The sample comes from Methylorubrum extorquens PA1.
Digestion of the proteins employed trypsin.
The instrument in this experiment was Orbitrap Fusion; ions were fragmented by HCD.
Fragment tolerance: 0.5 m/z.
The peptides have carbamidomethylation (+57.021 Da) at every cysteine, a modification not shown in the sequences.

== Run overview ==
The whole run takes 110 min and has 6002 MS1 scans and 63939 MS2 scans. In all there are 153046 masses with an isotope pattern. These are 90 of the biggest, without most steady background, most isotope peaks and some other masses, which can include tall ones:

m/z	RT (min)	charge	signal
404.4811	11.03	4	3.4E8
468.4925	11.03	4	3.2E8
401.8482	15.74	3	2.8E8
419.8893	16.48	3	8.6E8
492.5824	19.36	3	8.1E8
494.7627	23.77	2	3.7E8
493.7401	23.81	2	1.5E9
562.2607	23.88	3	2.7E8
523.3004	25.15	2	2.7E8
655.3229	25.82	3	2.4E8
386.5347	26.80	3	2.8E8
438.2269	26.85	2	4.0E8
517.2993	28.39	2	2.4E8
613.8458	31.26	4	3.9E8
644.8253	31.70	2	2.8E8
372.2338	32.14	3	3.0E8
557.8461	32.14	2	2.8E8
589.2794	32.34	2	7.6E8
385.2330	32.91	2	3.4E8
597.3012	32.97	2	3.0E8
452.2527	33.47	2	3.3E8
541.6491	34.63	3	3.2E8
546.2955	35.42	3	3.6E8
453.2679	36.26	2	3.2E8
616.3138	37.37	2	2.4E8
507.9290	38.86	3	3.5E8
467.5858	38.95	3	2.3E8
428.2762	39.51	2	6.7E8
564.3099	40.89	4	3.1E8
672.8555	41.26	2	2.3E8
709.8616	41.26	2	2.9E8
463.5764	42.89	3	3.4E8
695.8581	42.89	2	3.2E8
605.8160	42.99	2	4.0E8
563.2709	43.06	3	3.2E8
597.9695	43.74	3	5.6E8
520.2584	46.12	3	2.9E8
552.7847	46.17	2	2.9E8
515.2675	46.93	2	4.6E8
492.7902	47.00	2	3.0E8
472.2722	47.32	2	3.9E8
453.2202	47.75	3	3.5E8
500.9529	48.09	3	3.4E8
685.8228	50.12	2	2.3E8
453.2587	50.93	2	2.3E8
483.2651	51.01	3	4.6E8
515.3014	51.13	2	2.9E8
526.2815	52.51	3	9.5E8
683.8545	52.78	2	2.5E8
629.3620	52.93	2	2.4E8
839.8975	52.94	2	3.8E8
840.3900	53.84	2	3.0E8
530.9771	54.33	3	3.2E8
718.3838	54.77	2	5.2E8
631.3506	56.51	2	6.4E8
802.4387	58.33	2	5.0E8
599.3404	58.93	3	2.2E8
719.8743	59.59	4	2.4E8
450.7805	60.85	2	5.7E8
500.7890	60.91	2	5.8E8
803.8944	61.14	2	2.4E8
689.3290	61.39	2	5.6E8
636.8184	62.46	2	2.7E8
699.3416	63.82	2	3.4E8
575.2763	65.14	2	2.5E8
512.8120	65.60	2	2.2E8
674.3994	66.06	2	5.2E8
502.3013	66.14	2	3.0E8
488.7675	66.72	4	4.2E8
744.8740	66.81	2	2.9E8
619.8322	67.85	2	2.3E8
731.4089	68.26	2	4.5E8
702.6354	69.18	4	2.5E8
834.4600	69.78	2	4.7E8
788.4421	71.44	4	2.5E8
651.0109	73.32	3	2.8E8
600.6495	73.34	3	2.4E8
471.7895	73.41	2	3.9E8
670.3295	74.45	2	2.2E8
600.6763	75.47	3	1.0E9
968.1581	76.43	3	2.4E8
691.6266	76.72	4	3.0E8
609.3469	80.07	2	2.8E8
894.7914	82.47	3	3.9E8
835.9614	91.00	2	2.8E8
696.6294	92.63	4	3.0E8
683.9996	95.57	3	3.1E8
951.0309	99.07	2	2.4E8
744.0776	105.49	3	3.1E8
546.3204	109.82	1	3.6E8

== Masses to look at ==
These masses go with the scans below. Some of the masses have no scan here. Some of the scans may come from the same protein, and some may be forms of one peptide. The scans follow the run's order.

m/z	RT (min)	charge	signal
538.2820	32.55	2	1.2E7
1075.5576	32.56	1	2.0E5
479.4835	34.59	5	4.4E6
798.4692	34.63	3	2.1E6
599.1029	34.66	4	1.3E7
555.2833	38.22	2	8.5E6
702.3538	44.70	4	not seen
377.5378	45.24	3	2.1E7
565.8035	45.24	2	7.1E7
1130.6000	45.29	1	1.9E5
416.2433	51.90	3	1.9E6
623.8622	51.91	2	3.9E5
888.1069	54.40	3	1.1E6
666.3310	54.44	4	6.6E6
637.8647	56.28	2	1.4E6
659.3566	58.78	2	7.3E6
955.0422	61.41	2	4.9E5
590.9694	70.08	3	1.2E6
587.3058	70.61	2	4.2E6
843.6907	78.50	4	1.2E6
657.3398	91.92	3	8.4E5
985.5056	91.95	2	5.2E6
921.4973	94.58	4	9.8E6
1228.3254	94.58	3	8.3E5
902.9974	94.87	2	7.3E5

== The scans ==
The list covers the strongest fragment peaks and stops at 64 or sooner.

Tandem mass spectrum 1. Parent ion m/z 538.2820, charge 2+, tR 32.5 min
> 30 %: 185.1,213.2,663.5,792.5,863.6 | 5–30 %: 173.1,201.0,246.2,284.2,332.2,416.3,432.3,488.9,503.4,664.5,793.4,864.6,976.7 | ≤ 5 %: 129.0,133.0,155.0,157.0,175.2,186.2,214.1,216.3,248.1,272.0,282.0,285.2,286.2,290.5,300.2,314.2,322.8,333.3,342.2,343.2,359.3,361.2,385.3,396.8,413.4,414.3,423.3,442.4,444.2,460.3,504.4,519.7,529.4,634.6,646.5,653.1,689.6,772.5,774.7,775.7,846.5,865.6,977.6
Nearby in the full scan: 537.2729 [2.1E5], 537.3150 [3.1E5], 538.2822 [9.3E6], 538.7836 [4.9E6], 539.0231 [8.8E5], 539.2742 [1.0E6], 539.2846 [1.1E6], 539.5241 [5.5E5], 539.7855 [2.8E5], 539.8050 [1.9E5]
Ion assignments: 175.2 = y1, 185.1 = a2, 213.2 = b2, 246.2 = y2, 284.2 = b3, 332.2 = y6^2, 359.3 = y3, 385.3 = a4, 396.8 = y7^2, 413.4 = b4, 416.3 = y4, 423.3 = y8-18^2, 432.3 = y8^2, 488.9 = y9^2, 503.4 = y5, 504.4 = y5 isotope, 663.5 = y6, 664.5 = y6 isotope, 792.5 = y7, 793.4 = y7 isotope, 863.6 = y8, 864.6 = y8 isotope, 976.7 = y9, 977.6 = y9 isotope
Best hit: VLAECSGLAR
Chance of being right: 99%
Source protein: NADH-quinone oxidoreductase (KEC54_06145, A0AAX3WHX7, Methylorubrum extorquens)

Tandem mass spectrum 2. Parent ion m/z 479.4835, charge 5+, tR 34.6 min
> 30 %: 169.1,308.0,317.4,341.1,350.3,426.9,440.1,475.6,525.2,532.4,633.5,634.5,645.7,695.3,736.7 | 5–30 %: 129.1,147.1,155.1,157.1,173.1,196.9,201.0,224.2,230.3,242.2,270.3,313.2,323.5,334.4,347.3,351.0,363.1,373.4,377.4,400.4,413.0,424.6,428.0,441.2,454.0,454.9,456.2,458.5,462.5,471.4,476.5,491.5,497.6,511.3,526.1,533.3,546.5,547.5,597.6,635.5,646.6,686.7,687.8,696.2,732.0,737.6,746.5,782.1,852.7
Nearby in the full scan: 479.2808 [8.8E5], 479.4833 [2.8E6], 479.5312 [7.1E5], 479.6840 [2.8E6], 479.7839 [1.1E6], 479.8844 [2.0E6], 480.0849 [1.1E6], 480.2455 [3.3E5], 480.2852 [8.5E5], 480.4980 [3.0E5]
Ion assignments: 147.1 = y1, 201.0 = b4^2, 317.4 = y6^2, 347.3 = y3, 377.4 = b7^2, 400.4 = b4, 426.9 = b8^2, 475.6 = b9^2 or y4, 525.2 = b10^2, 532.4 = y5, 533.3 = y5 isotope, 633.5 = y6, 634.5 = y6 isotope, 645.7 = b13^2, 695.3 = b14^2, 852.7 = b8
Best hit: SRVGKKPVPVPSGVTATVTGQTVK
Chance of being right: 99%
Source protein: Large ribosomal subunit protein uL6 (rplF, A9W4S5, Methylorubrum extorquens)

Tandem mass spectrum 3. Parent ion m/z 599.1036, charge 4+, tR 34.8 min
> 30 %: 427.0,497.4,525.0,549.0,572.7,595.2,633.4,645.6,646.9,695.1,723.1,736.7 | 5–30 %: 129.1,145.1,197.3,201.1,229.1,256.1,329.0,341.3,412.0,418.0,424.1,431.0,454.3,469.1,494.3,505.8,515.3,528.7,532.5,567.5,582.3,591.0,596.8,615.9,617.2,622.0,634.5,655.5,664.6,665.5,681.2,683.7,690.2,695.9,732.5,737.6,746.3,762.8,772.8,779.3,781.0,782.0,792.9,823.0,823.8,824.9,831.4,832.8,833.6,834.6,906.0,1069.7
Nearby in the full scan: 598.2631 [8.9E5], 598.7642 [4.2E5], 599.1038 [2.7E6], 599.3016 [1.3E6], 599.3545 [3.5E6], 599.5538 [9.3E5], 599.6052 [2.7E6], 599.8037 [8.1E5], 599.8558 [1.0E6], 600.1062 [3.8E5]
Same neutral mass as scan 2, at another charge and at about the same time. The peaks in common include scan 2's b8^2, b10^2, b13^2, b14^2, y5 and y6.
Ion assignments: 129.1 = y1-18, 329.0 = b6^2, 427.0 = b8^2, 497.4 = b15^3, 525.0 = b10^2, 532.5 = y5, 617.2 = b12^2, 633.4 = y6, 634.5 = y6 isotope, 645.6 = b13^2, 695.1 = b14^2, 723.1 = y15^2, 732.5 = y7, 781.0 = b16^2, 831.4 = b17^2, 833.6 = y8
Best hit: SRVGKKPVPVPSGVTATVTGQTVK
Chance of being right: 99%
Source protein: Large ribosomal subunit protein uL6 (rplF, A9W4S5, Methylorubrum extorquens)

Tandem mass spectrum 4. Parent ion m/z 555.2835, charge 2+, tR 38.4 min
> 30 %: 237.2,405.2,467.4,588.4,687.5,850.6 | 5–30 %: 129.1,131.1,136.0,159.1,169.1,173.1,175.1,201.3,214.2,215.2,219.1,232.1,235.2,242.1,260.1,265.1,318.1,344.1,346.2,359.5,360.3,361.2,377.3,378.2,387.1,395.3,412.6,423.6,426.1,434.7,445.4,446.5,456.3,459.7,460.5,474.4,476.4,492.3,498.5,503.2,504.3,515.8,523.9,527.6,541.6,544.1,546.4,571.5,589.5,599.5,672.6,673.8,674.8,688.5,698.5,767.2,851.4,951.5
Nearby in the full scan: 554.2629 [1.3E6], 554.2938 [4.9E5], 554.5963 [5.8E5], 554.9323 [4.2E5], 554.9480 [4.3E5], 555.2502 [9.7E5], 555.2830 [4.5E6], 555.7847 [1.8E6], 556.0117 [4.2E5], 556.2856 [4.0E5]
Ion assignments: 131.1 = a2, 136.0 = imm Y, 159.1 = b2, 175.1 = y1, 214.2 = y2-18, 232.1 = y2 or a3, 242.1 = b3-18, 260.1 = b3, 361.2 = y3, 395.3 = a4, 405.2 = b4-18, 426.1 = y7^2, 456.3 = y4-18, 467.4 = y8-18^2, 474.4 = y4, 476.4 = y8^2, 546.4 = precursor-18^2, 588.4 = y5, 589.5 = y5 isotope, 687.5 = y6, 688.5 = y6 isotope, 850.6 = y7, 951.5 = y8
Best hit: SATYVNLEGR
Chance of being right: 99%
Source protein: NADH-quinone oxidoreductase (KEC54_06145, A0AAX3WHX7, Methylorubrum extorquens)

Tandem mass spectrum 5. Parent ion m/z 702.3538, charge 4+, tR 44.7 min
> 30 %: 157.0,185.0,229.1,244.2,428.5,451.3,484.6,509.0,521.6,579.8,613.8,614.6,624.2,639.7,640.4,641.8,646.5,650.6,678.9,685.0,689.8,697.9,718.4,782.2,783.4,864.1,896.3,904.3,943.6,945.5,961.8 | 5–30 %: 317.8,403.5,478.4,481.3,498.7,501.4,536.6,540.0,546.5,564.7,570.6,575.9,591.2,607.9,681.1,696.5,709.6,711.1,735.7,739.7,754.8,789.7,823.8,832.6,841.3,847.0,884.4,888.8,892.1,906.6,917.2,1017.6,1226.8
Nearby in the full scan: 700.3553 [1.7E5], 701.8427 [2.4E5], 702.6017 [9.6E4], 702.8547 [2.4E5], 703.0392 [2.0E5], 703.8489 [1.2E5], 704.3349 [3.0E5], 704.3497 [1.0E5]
Ion assignments: 157.0 = y1-18, 509.0 = y10^2, 646.5 = y6, 689.8 = b13^2, 697.9 = precursor-18^4, 718.4 = b14^2, 782.2 = b15^2, 832.6 = y8, 896.3 = b17^2, 1226.8 = y12-18
Best hit: KAM[+15.9949]YAAHPHLAAVGQVEPSDAAATLDR
Chance of being right: 90%
Source protein: NADH-quinone oxidoreductase (KEC54_06145, A0AAX3WHX7, Methylorubrum extorquens)

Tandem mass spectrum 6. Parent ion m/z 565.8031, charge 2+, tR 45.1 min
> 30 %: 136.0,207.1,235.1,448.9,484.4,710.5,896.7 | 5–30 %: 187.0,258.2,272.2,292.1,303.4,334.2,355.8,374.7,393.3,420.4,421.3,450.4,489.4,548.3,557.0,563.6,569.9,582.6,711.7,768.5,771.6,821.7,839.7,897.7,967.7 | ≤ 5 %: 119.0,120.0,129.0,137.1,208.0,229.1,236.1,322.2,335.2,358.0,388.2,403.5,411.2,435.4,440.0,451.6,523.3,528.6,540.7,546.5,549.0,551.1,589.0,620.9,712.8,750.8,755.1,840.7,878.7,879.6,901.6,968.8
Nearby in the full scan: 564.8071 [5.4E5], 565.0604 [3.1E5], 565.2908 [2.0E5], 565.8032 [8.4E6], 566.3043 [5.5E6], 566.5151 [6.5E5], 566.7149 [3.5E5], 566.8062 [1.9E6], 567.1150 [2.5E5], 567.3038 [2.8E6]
Ion assignments: 207.1 = a2, 235.1 = b2, 292.1 = b3, 303.4 = y2, 355.8 = y5^2, 393.3 = a4, 448.9 = y7^2, 450.4 = y3, 484.4 = y8^2, 546.5 = y4-17, 557.0 = precursor-18^2, 563.6 = y4, 710.5 = y5, 711.7 = y5 isotope, 821.7 = y6-18, 839.7 = y6, 840.7 = y6 isotope, 878.7 = y7-18, 879.6 = y7-17, 896.7 = y7, 897.7 = y7 isotope, 967.7 = y8, 968.8 = y8 isotope
Best hit: YAGEFIFRK
Chance of being right: 99%
Source protein: Large ribosomal subunit protein uL6 (rplF, A9W4S5, Methylorubrum extorquens)

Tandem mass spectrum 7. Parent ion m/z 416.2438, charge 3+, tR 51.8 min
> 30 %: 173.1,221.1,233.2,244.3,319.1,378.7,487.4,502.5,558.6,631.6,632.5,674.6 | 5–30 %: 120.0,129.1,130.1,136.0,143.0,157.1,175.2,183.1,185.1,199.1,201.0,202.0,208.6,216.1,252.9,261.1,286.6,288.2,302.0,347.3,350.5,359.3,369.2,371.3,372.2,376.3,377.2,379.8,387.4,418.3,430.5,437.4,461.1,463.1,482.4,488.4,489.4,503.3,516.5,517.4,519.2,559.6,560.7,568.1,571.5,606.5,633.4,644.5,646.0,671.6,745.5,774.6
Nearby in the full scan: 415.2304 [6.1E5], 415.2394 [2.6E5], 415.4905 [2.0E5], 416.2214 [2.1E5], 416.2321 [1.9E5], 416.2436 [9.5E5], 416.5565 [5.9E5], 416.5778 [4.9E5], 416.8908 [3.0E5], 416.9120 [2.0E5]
Ion assignments: 129.1 = y1-18, 136.0 = imm Y, 183.1 = a2, 244.3 = y4^2, 378.7 = y10^3, 437.4 = y8^2, 487.4 = y4, 489.4 = b4, 558.6 = y5 or y10-18^2, 671.6 = y6
Best hit: LPYDSLAALRK
Chance of being right: 90%
Source protein: NADH-quinone oxidoreductase (KEC54_06145, A0AAX3WHX7, Methylorubrum extorquens)

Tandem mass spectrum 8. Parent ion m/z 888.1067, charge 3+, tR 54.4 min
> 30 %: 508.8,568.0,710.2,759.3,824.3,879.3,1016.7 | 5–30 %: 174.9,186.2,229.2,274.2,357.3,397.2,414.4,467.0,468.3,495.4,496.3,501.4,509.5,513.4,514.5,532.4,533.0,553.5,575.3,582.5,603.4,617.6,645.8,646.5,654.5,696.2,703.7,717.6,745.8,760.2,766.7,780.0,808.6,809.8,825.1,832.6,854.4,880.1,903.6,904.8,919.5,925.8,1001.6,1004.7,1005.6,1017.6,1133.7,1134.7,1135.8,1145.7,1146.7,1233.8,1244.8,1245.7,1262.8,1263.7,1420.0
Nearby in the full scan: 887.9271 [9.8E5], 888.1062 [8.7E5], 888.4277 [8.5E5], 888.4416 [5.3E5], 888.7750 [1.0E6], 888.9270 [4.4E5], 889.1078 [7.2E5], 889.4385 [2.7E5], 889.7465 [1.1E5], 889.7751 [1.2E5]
Relative to scan 5, the neutral mass is about 144.09 Da lighter. Shared peaks include scan 5's y6, y8 and y10^2. Moved by the same mass, divided by the ion's charge: that scan's b13^2 to 617.6 (b12^2 here), b14^2 to 645.8 (b13^2 here), b15^2 to 710.2 (b14^2 here), b17^2 to 824.3 (b16^2 here).
Ion assignments: 508.8 = y10^2, 532.4 = b10^2, 568.0 = b11^2, 575.3 = y5, 617.6 = b12^2, 645.8 = b13^2, 646.5 = y6, 710.2 = b14^2, 717.6 = y7, 759.3 = b15^2, 766.7 = y23^3, 824.3 = b16^2, 832.6 = y8, 879.3 = b8, 919.5 = y9, 1016.7 = y10, 1017.6 = y10 isotope, 1134.7 = b11, 1135.8 = b11 isotope, 1145.7 = y11, 1146.7 = y11 isotope, 1233.8 = b12, 1244.8 = y12, 1245.7 = y12 isotope
Best hit: AMYAAHPHLAAVGQVEPSDAAATLDR
Chance of being right: 99%
Source protein: NADH-quinone oxidoreductase (KEC54_06145, A0AAX3WHX7, Methylorubrum extorquens)

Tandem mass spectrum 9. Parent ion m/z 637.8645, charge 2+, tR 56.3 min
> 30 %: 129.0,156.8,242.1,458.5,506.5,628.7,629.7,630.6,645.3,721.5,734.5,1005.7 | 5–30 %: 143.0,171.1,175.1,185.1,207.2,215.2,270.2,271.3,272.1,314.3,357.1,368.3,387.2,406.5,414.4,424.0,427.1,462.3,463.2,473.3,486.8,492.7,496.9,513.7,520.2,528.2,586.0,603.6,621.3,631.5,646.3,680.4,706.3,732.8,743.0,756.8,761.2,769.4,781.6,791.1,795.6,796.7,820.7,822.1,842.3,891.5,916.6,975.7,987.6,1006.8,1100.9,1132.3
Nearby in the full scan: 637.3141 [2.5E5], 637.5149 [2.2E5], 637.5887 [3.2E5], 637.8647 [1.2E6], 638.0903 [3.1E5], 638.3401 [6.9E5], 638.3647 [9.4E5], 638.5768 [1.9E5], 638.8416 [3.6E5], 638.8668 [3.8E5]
Ion assignments: 129.0 = a1, 175.1 = y1, 242.1 = a2, 270.2 = b2, 271.3 = y2-17, 628.7 = precursor-18^2, 630.6 = y6, 631.5 = y6 isotope, 645.3 = b5, 646.3 = b5 isotope, 916.6 = b8, 987.6 = b9, 1005.7 = y9, 1006.8 = y9 isotope
Best hit: RLPYDSLAALR
Chance of being right: 98%
Source protein: NADH-quinone oxidoreductase (KEC54_06145, A0AAX3WHX7, Methylorubrum extorquens)

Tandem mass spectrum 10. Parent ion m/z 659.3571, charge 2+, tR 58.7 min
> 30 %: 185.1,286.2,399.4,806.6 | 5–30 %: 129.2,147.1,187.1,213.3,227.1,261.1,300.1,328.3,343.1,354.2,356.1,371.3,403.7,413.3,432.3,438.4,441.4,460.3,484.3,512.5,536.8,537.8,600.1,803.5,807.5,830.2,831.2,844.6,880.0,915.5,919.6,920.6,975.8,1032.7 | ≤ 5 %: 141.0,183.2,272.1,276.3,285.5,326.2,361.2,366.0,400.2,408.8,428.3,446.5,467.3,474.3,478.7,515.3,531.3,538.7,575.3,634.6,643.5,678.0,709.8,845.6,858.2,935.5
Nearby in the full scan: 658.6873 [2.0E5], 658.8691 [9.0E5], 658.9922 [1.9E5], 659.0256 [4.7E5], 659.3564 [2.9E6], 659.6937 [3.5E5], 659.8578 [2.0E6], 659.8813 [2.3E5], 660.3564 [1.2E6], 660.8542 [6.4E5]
Ion assignments: 129.2 = y1-18, 187.1 = b2, 276.3 = y2, 286.2 = b3, 371.3 = a4, 399.4 = b4, 400.2 = b4 isotope, 460.3 = y9^2, 512.5 = b5, 806.6 = y8, 807.5 = y8 isotope, 919.6 = y9, 920.6 = y9 isotope, 1032.7 = y10
Best hit: ADVILPGAAYAEK
Chance of being right: 99%
Source protein: NADH-quinone oxidoreductase (KEC54_06145, A0AAX3WHX7, Methylorubrum extorquens)

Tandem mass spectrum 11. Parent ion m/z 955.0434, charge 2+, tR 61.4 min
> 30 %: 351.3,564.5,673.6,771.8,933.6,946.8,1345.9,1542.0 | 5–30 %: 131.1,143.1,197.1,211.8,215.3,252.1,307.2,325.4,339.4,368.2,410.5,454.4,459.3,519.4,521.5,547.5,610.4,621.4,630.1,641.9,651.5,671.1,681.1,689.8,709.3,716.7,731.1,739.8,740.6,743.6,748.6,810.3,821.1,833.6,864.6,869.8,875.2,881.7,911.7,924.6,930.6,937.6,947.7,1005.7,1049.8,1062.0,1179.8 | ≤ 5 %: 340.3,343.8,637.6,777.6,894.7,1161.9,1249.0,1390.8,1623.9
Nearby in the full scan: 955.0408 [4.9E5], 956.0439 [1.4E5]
Ion assignments: 252.1 = b2-17, 351.3 = b3-17, 368.2 = b3, 547.5 = b5-17, 564.5 = b5, 673.6 = y14^2, 748.6 = b7, 771.8 = y16^2, 777.6 = a8, 821.1 = y17^2, 833.6 = y8, 869.8 = y18^2, 1005.7 = y10 or b10, 1161.9 = y12, 1345.9 = y14, 1542.0 = y16, 1623.9 = y17-17
Best hit: [+43.0058]-KPVPVPSGVTATVTGQTVK
Chance of being right: 75%
Source protein: Large ribosomal subunit protein uL6 (rplF, A9W4S5, Methylorubrum extorquens), if the peptide is right

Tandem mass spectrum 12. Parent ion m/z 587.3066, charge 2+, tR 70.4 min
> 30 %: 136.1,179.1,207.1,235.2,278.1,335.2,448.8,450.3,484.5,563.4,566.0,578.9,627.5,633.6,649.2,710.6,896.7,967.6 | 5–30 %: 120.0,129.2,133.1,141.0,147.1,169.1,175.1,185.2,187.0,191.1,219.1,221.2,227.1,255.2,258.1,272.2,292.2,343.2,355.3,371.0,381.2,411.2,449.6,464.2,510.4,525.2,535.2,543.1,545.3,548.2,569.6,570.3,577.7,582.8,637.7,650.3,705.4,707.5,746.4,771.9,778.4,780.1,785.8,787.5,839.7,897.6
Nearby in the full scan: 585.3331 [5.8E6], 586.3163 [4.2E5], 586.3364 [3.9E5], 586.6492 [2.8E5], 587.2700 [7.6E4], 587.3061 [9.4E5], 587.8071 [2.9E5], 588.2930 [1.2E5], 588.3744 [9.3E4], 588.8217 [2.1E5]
Against scan 6, the neutral mass is about 43.01 Da heavier. The peaks in common include that scan's y3, y4, y5, y6, y7, y7^2, y8 and y8^2. Shifted by that mass: scan 6's b2 to 278.1, b3 to 335.2.
Ion assignments: 120.0 = imm F, 129.2 = y1-18, 136.1 = imm Y, 147.1 = y1, 179.1 = a1, 207.1 = b1, 278.1 = b2, 335.2 = b3, 448.8 = y7^2, 450.3 = y3, 464.2 = b4, 484.5 = y8^2, 563.4 = y4, 710.6 = y5, 839.7 = y6, 896.7 = y7, 897.6 = y7 isotope, 967.6 = y8
Best hit: [+43.0058]-YAGEFIFRK
Chance of being right: 90%
Source protein: Large ribosomal subunit protein uL6 (rplF, A9W4S5, Methylorubrum extorquens)

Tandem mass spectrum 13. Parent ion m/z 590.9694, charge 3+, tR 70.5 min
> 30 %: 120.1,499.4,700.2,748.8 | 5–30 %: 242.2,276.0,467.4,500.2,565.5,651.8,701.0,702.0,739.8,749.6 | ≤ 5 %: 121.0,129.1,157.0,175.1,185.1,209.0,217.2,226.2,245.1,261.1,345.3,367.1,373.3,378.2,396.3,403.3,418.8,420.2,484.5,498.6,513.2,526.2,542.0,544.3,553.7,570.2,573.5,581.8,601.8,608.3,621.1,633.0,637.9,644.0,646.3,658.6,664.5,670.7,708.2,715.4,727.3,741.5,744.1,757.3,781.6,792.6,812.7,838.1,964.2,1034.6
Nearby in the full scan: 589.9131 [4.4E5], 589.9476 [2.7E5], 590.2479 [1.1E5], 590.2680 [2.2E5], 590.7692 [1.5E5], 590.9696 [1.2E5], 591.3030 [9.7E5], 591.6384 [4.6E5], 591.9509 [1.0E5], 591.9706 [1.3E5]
Ion assignments: 120.1 = imm F, 129.1 = b2, 175.1 = y1, 276.0 = b3, 373.3 = b4, 467.4 = y12^3, 499.4 = y13^3 or b10^2, 565.5 = y9^2, 700.2 = y12^2, 748.8 = y13^2
Best hit: AGFPPGDAREDWAILR
Chance of being right: 99%
Source protein: NADH-quinone oxidoreductase (KEC54_06145, A0AAX3WHX7, Methylorubrum extorquens)

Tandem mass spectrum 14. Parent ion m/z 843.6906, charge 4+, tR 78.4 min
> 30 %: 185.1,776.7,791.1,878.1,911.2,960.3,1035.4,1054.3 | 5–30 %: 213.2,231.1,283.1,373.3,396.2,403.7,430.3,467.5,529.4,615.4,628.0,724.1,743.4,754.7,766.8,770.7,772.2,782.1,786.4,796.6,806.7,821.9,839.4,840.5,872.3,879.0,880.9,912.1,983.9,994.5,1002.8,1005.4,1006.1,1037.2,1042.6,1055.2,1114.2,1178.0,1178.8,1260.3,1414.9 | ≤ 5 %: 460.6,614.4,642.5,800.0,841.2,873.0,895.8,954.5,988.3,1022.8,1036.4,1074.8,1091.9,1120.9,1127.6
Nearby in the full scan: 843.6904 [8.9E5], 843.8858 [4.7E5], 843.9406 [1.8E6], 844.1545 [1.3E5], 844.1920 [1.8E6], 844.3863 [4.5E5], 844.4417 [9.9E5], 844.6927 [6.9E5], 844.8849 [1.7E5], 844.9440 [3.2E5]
Ion assignments: 185.1 = a2, 213.2 = b2, 403.7 = y8^2, 614.4 = a7, 642.5 = b7, 724.1 = y22^3, 743.4 = y23^3, 839.4 = precursor-18^4, 878.1 = y26^3, 880.9 = y18^2, 911.2 = y27^3, 960.3 = y28^3, 1002.8 = y30^3, 1035.4 = y21^2, 1054.3 = y32^3, 1114.2 = y23^2, 1127.6 = b11-18, 1178.0 = y24^2
Best hit: VIGPGAFVIYQGTHGDAGASRADVILPGAAYAEK
Chance of being right: 99%
Source protein: NADH-quinone oxidoreductase (KEC54_06145, A0AAX3WHX7, Methylorubrum extorquens)

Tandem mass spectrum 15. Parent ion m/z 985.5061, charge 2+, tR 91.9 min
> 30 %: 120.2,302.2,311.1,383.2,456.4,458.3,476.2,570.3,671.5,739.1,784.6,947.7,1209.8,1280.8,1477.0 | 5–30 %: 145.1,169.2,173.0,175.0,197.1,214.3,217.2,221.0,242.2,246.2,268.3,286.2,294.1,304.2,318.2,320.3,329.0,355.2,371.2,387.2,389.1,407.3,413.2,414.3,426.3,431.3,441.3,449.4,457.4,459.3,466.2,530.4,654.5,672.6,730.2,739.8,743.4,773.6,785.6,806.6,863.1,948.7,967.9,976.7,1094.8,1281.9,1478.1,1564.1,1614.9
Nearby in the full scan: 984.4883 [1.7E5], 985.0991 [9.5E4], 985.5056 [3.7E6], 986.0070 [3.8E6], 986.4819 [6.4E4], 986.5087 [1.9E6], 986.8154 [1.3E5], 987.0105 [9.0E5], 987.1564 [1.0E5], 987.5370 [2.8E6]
Ion assignments: 120.2 = imm F, 145.1 = a2, 246.2 = y2, 320.3 = b3, 407.3 = b4, 456.4 = y4, 457.4 = y4 isotope, 476.2 = b5-18, 570.3 = y5, 654.5 = y6-17, 671.5 = y6, 672.6 = y6 isotope, 739.1 = y13^2, 743.4 = b8-18, 773.6 = y14-18^2, 784.6 = y7, 785.6 = y7 isotope, 947.7 = y8, 948.7 = y8 isotope, 976.7 = precursor-18^2, 1094.8 = y9, 1209.8 = y10, 1280.8 = y11, 1281.9 = y11 isotope, 1477.0 = y13, 1478.1 = y13 isotope
Best hit: ATFSSPVADFYLTNPIAR
Chance of being right: 99%
Source protein: NADH-quinone oxidoreductase (KEC54_06145, A0AAX3WHX7, Methylorubrum extorquens)

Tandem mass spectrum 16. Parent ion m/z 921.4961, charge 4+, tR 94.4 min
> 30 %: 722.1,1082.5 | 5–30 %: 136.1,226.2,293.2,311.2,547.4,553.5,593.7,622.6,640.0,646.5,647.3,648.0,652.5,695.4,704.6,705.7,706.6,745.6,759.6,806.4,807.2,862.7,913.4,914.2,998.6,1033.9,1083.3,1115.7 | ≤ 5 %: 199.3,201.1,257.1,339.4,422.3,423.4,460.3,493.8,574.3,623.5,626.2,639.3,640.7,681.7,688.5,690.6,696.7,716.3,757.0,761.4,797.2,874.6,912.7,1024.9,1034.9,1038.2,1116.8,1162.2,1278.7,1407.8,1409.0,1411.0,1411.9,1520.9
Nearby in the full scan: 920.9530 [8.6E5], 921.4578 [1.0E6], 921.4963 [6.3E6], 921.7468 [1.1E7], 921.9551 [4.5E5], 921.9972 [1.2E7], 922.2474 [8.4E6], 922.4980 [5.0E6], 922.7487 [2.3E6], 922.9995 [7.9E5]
Ion assignments: 136.1 = imm Y, 201.1 = b2, 460.3 = y4, 493.8 = b9^2, 547.4 = y5, 640.0 = b11^2, 646.5 = y6, 647.3 = y6 isotope, 695.4 = b12-18^2, 704.6 = b12^2, 722.1 = y21^3, 745.6 = y7, 759.6 = y22^3, 806.4 = y15^2, 862.7 = y16^2, 913.4 = y17^2, 1033.9 = y20^2, 1082.5 = y21^2, 1115.7 = b10, 1116.8 = b10 isotope, 1278.7 = b11, 1407.8 = b12, 1409.0 = b12 isotope, 1411.0 = y13, 1520.9 = b13
Best hit: LSLGYSHDIEYEIPAGITIVTPKPTEIVVSGIDR
Chance of being right: 90%
Source protein: Large ribosomal subunit protein uL6 (rplF, A9W4S5, Methylorubrum extorquens)

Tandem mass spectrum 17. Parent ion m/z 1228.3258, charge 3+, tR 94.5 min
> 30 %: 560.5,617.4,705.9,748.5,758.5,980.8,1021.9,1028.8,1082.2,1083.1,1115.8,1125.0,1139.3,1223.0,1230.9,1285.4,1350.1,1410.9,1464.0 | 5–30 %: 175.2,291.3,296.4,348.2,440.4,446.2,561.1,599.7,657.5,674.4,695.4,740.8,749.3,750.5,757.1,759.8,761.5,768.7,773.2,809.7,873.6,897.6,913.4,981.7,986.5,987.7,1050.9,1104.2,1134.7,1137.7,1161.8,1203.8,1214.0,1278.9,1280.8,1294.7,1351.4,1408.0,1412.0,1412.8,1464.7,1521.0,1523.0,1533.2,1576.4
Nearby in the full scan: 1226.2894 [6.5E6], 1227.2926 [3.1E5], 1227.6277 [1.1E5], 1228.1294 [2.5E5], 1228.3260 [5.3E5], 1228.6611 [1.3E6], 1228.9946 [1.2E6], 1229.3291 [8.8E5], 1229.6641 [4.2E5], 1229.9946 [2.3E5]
Same neutral mass as scan 16, in a different charge state and at about the same time. The peaks in common include that scan's b10, b11, b12, b13, y13, y17^2, y21^2 and y22^3.
Ion assignments: 175.2 = y1, 296.4 = b3-18, 657.5 = y12^2, 758.5 = b7, 759.8 = y22^3, 809.7 = b14^2, 873.6 = b8, 913.4 = y17^2, 980.8 = b18^2, 986.5 = b9, 987.7 = y9, 1021.9 = y28^3, 1050.9 = y29^3, 1082.2 = y21^2, 1115.8 = b10, 1161.8 = y32^3, 1278.9 = b11, 1408.0 = b12, 1410.9 = y13, 1412.0 = y13 isotope, 1521.0 = b13, 1523.0 = y28-18^2
Best hit: LSLGYSHDIEYEIPAGITIVTPKPTEIVVSGIDR
Chance of being right: 90%
Source protein: Large ribosomal subunit protein uL6 (rplF, A9W4S5, Methylorubrum extorquens)

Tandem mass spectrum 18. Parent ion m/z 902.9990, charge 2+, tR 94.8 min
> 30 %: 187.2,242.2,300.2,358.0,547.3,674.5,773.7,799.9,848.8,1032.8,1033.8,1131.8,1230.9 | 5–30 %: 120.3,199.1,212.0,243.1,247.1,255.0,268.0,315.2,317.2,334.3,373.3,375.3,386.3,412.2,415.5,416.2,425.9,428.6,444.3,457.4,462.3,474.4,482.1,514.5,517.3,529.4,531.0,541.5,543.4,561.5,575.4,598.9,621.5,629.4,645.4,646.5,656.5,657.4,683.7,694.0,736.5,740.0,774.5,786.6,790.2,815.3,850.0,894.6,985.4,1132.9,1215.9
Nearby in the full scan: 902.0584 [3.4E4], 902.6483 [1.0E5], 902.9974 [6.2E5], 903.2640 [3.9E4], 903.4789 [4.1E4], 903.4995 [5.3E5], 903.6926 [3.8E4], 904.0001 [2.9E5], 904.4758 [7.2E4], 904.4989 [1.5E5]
Ion assignments: 120.3 = imm F, 187.2 = b2, 300.2 = b3, 575.4 = b5, 621.5 = y5, 646.5 = a6, 656.5 = b6-18, 674.5 = b6, 773.7 = b7, 774.5 = b7 isotope, 848.8 = y7, 1032.8 = y9, 1033.8 = y9 isotope, 1131.8 = y10, 1132.9 = y10 isotope, 1230.9 = y11
Best hit: GELQFVVPSQVVVEFK
Chance of being right: 99%
Source protein: Large ribosomal subunit protein uL6 (rplF, A9W4S5, Methylorubrum extorquens)

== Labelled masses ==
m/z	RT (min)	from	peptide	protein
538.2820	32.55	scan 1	VLAECSGLAR	NADH-quinone oxidoreductase (A0AAX3WHX7)
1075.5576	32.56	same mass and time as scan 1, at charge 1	VLAECSGLAR	NADH-quinone oxidoreductase (A0AAX3WHX7)
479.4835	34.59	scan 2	SRVGKKPVPVPSGVTATVTGQTVK	rplF
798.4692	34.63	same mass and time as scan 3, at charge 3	SRVGKKPVPVPSGVTATVTGQTVK	rplF
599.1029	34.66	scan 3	SRVGKKPVPVPSGVTATVTGQTVK	rplF
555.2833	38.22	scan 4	SATYVNLEGR	NADH-quinone oxidoreductase (A0AAX3WHX7)
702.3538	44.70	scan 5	KAM[+15.9949]YAAHPHLAAVGQVEPSDAAATLDR	NADH-quinone oxidoreductase (A0AAX3WHX7)
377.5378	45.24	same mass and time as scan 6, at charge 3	YAGEFIFRK	rplF
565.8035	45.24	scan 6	YAGEFIFRK	rplF
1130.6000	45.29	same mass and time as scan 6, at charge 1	YAGEFIFRK	rplF
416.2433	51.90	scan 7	LPYDSLAALRK	NADH-quinone oxidoreductase (A0AAX3WHX7)
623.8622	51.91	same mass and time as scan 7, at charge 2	LPYDSLAALRK	NADH-quinone oxidoreductase (A0AAX3WHX7)
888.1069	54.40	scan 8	AMYAAHPHLAAVGQVEPSDAAATLDR	NADH-quinone oxidoreductase (A0AAX3WHX7)
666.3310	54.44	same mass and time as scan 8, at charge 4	AMYAAHPHLAAVGQVEPSDAAATLDR	NADH-quinone oxidoreductase (A0AAX3WHX7)
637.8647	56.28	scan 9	RLPYDSLAALR	NADH-quinone oxidoreductase (A0AAX3WHX7)
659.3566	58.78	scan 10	ADVILPGAAYAEK	NADH-quinone oxidoreductase (A0AAX3WHX7)
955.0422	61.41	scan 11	[+43.0058]-KPVPVPSGVTATVTGQTVK (uncertain)	rplF, if the peptide is right
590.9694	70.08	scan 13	AGFPPGDAREDWAILR	NADH-quinone oxidoreductase (A0AAX3WHX7)
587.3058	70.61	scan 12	[+43.0058]-YAGEFIFRK	rplF
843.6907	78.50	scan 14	VIGPGAFVIYQGTHGDAGASRADVILPGAAYAEK	NADH-quinone oxidoreductase (A0AAX3WHX7)
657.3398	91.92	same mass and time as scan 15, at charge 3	ATFSSPVADFYLTNPIAR	NADH-quinone oxidoreductase (A0AAX3WHX7)
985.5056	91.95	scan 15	ATFSSPVADFYLTNPIAR	NADH-quinone oxidoreductase (A0AAX3WHX7)
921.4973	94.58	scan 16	LSLGYSHDIEYEIPAGITIVTPKPTEIVVSGIDR	rplF
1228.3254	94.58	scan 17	LSLGYSHDIEYEIPAGITIVTPKPTEIVVSGIDR	rplF
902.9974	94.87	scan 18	GELQFVVPSQVVVEFK	rplF

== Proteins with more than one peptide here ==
- Scans 1, 4, 5, 7, 8, 9, 10, 13, 14 and 15: 10 peptides of NADH-quinone oxidoreductase (KEC54_06145, A0AAX3WHX7, Methylorubrum extorquens). These scans cover residues 528-571, 578-593, 602-639, 650-667 and 671-680 of its 688 residues.
- Scans 2, 3, 6, 12, 16, 17 and 18: 4 peptides of Large ribosomal subunit protein uL6 (rplF, A9W4S5, Methylorubrum extorquens). These scans cover residues 2-25, 31-46, 105-138 and 164-172 of its 177 residues. Scan 11 may belong here too.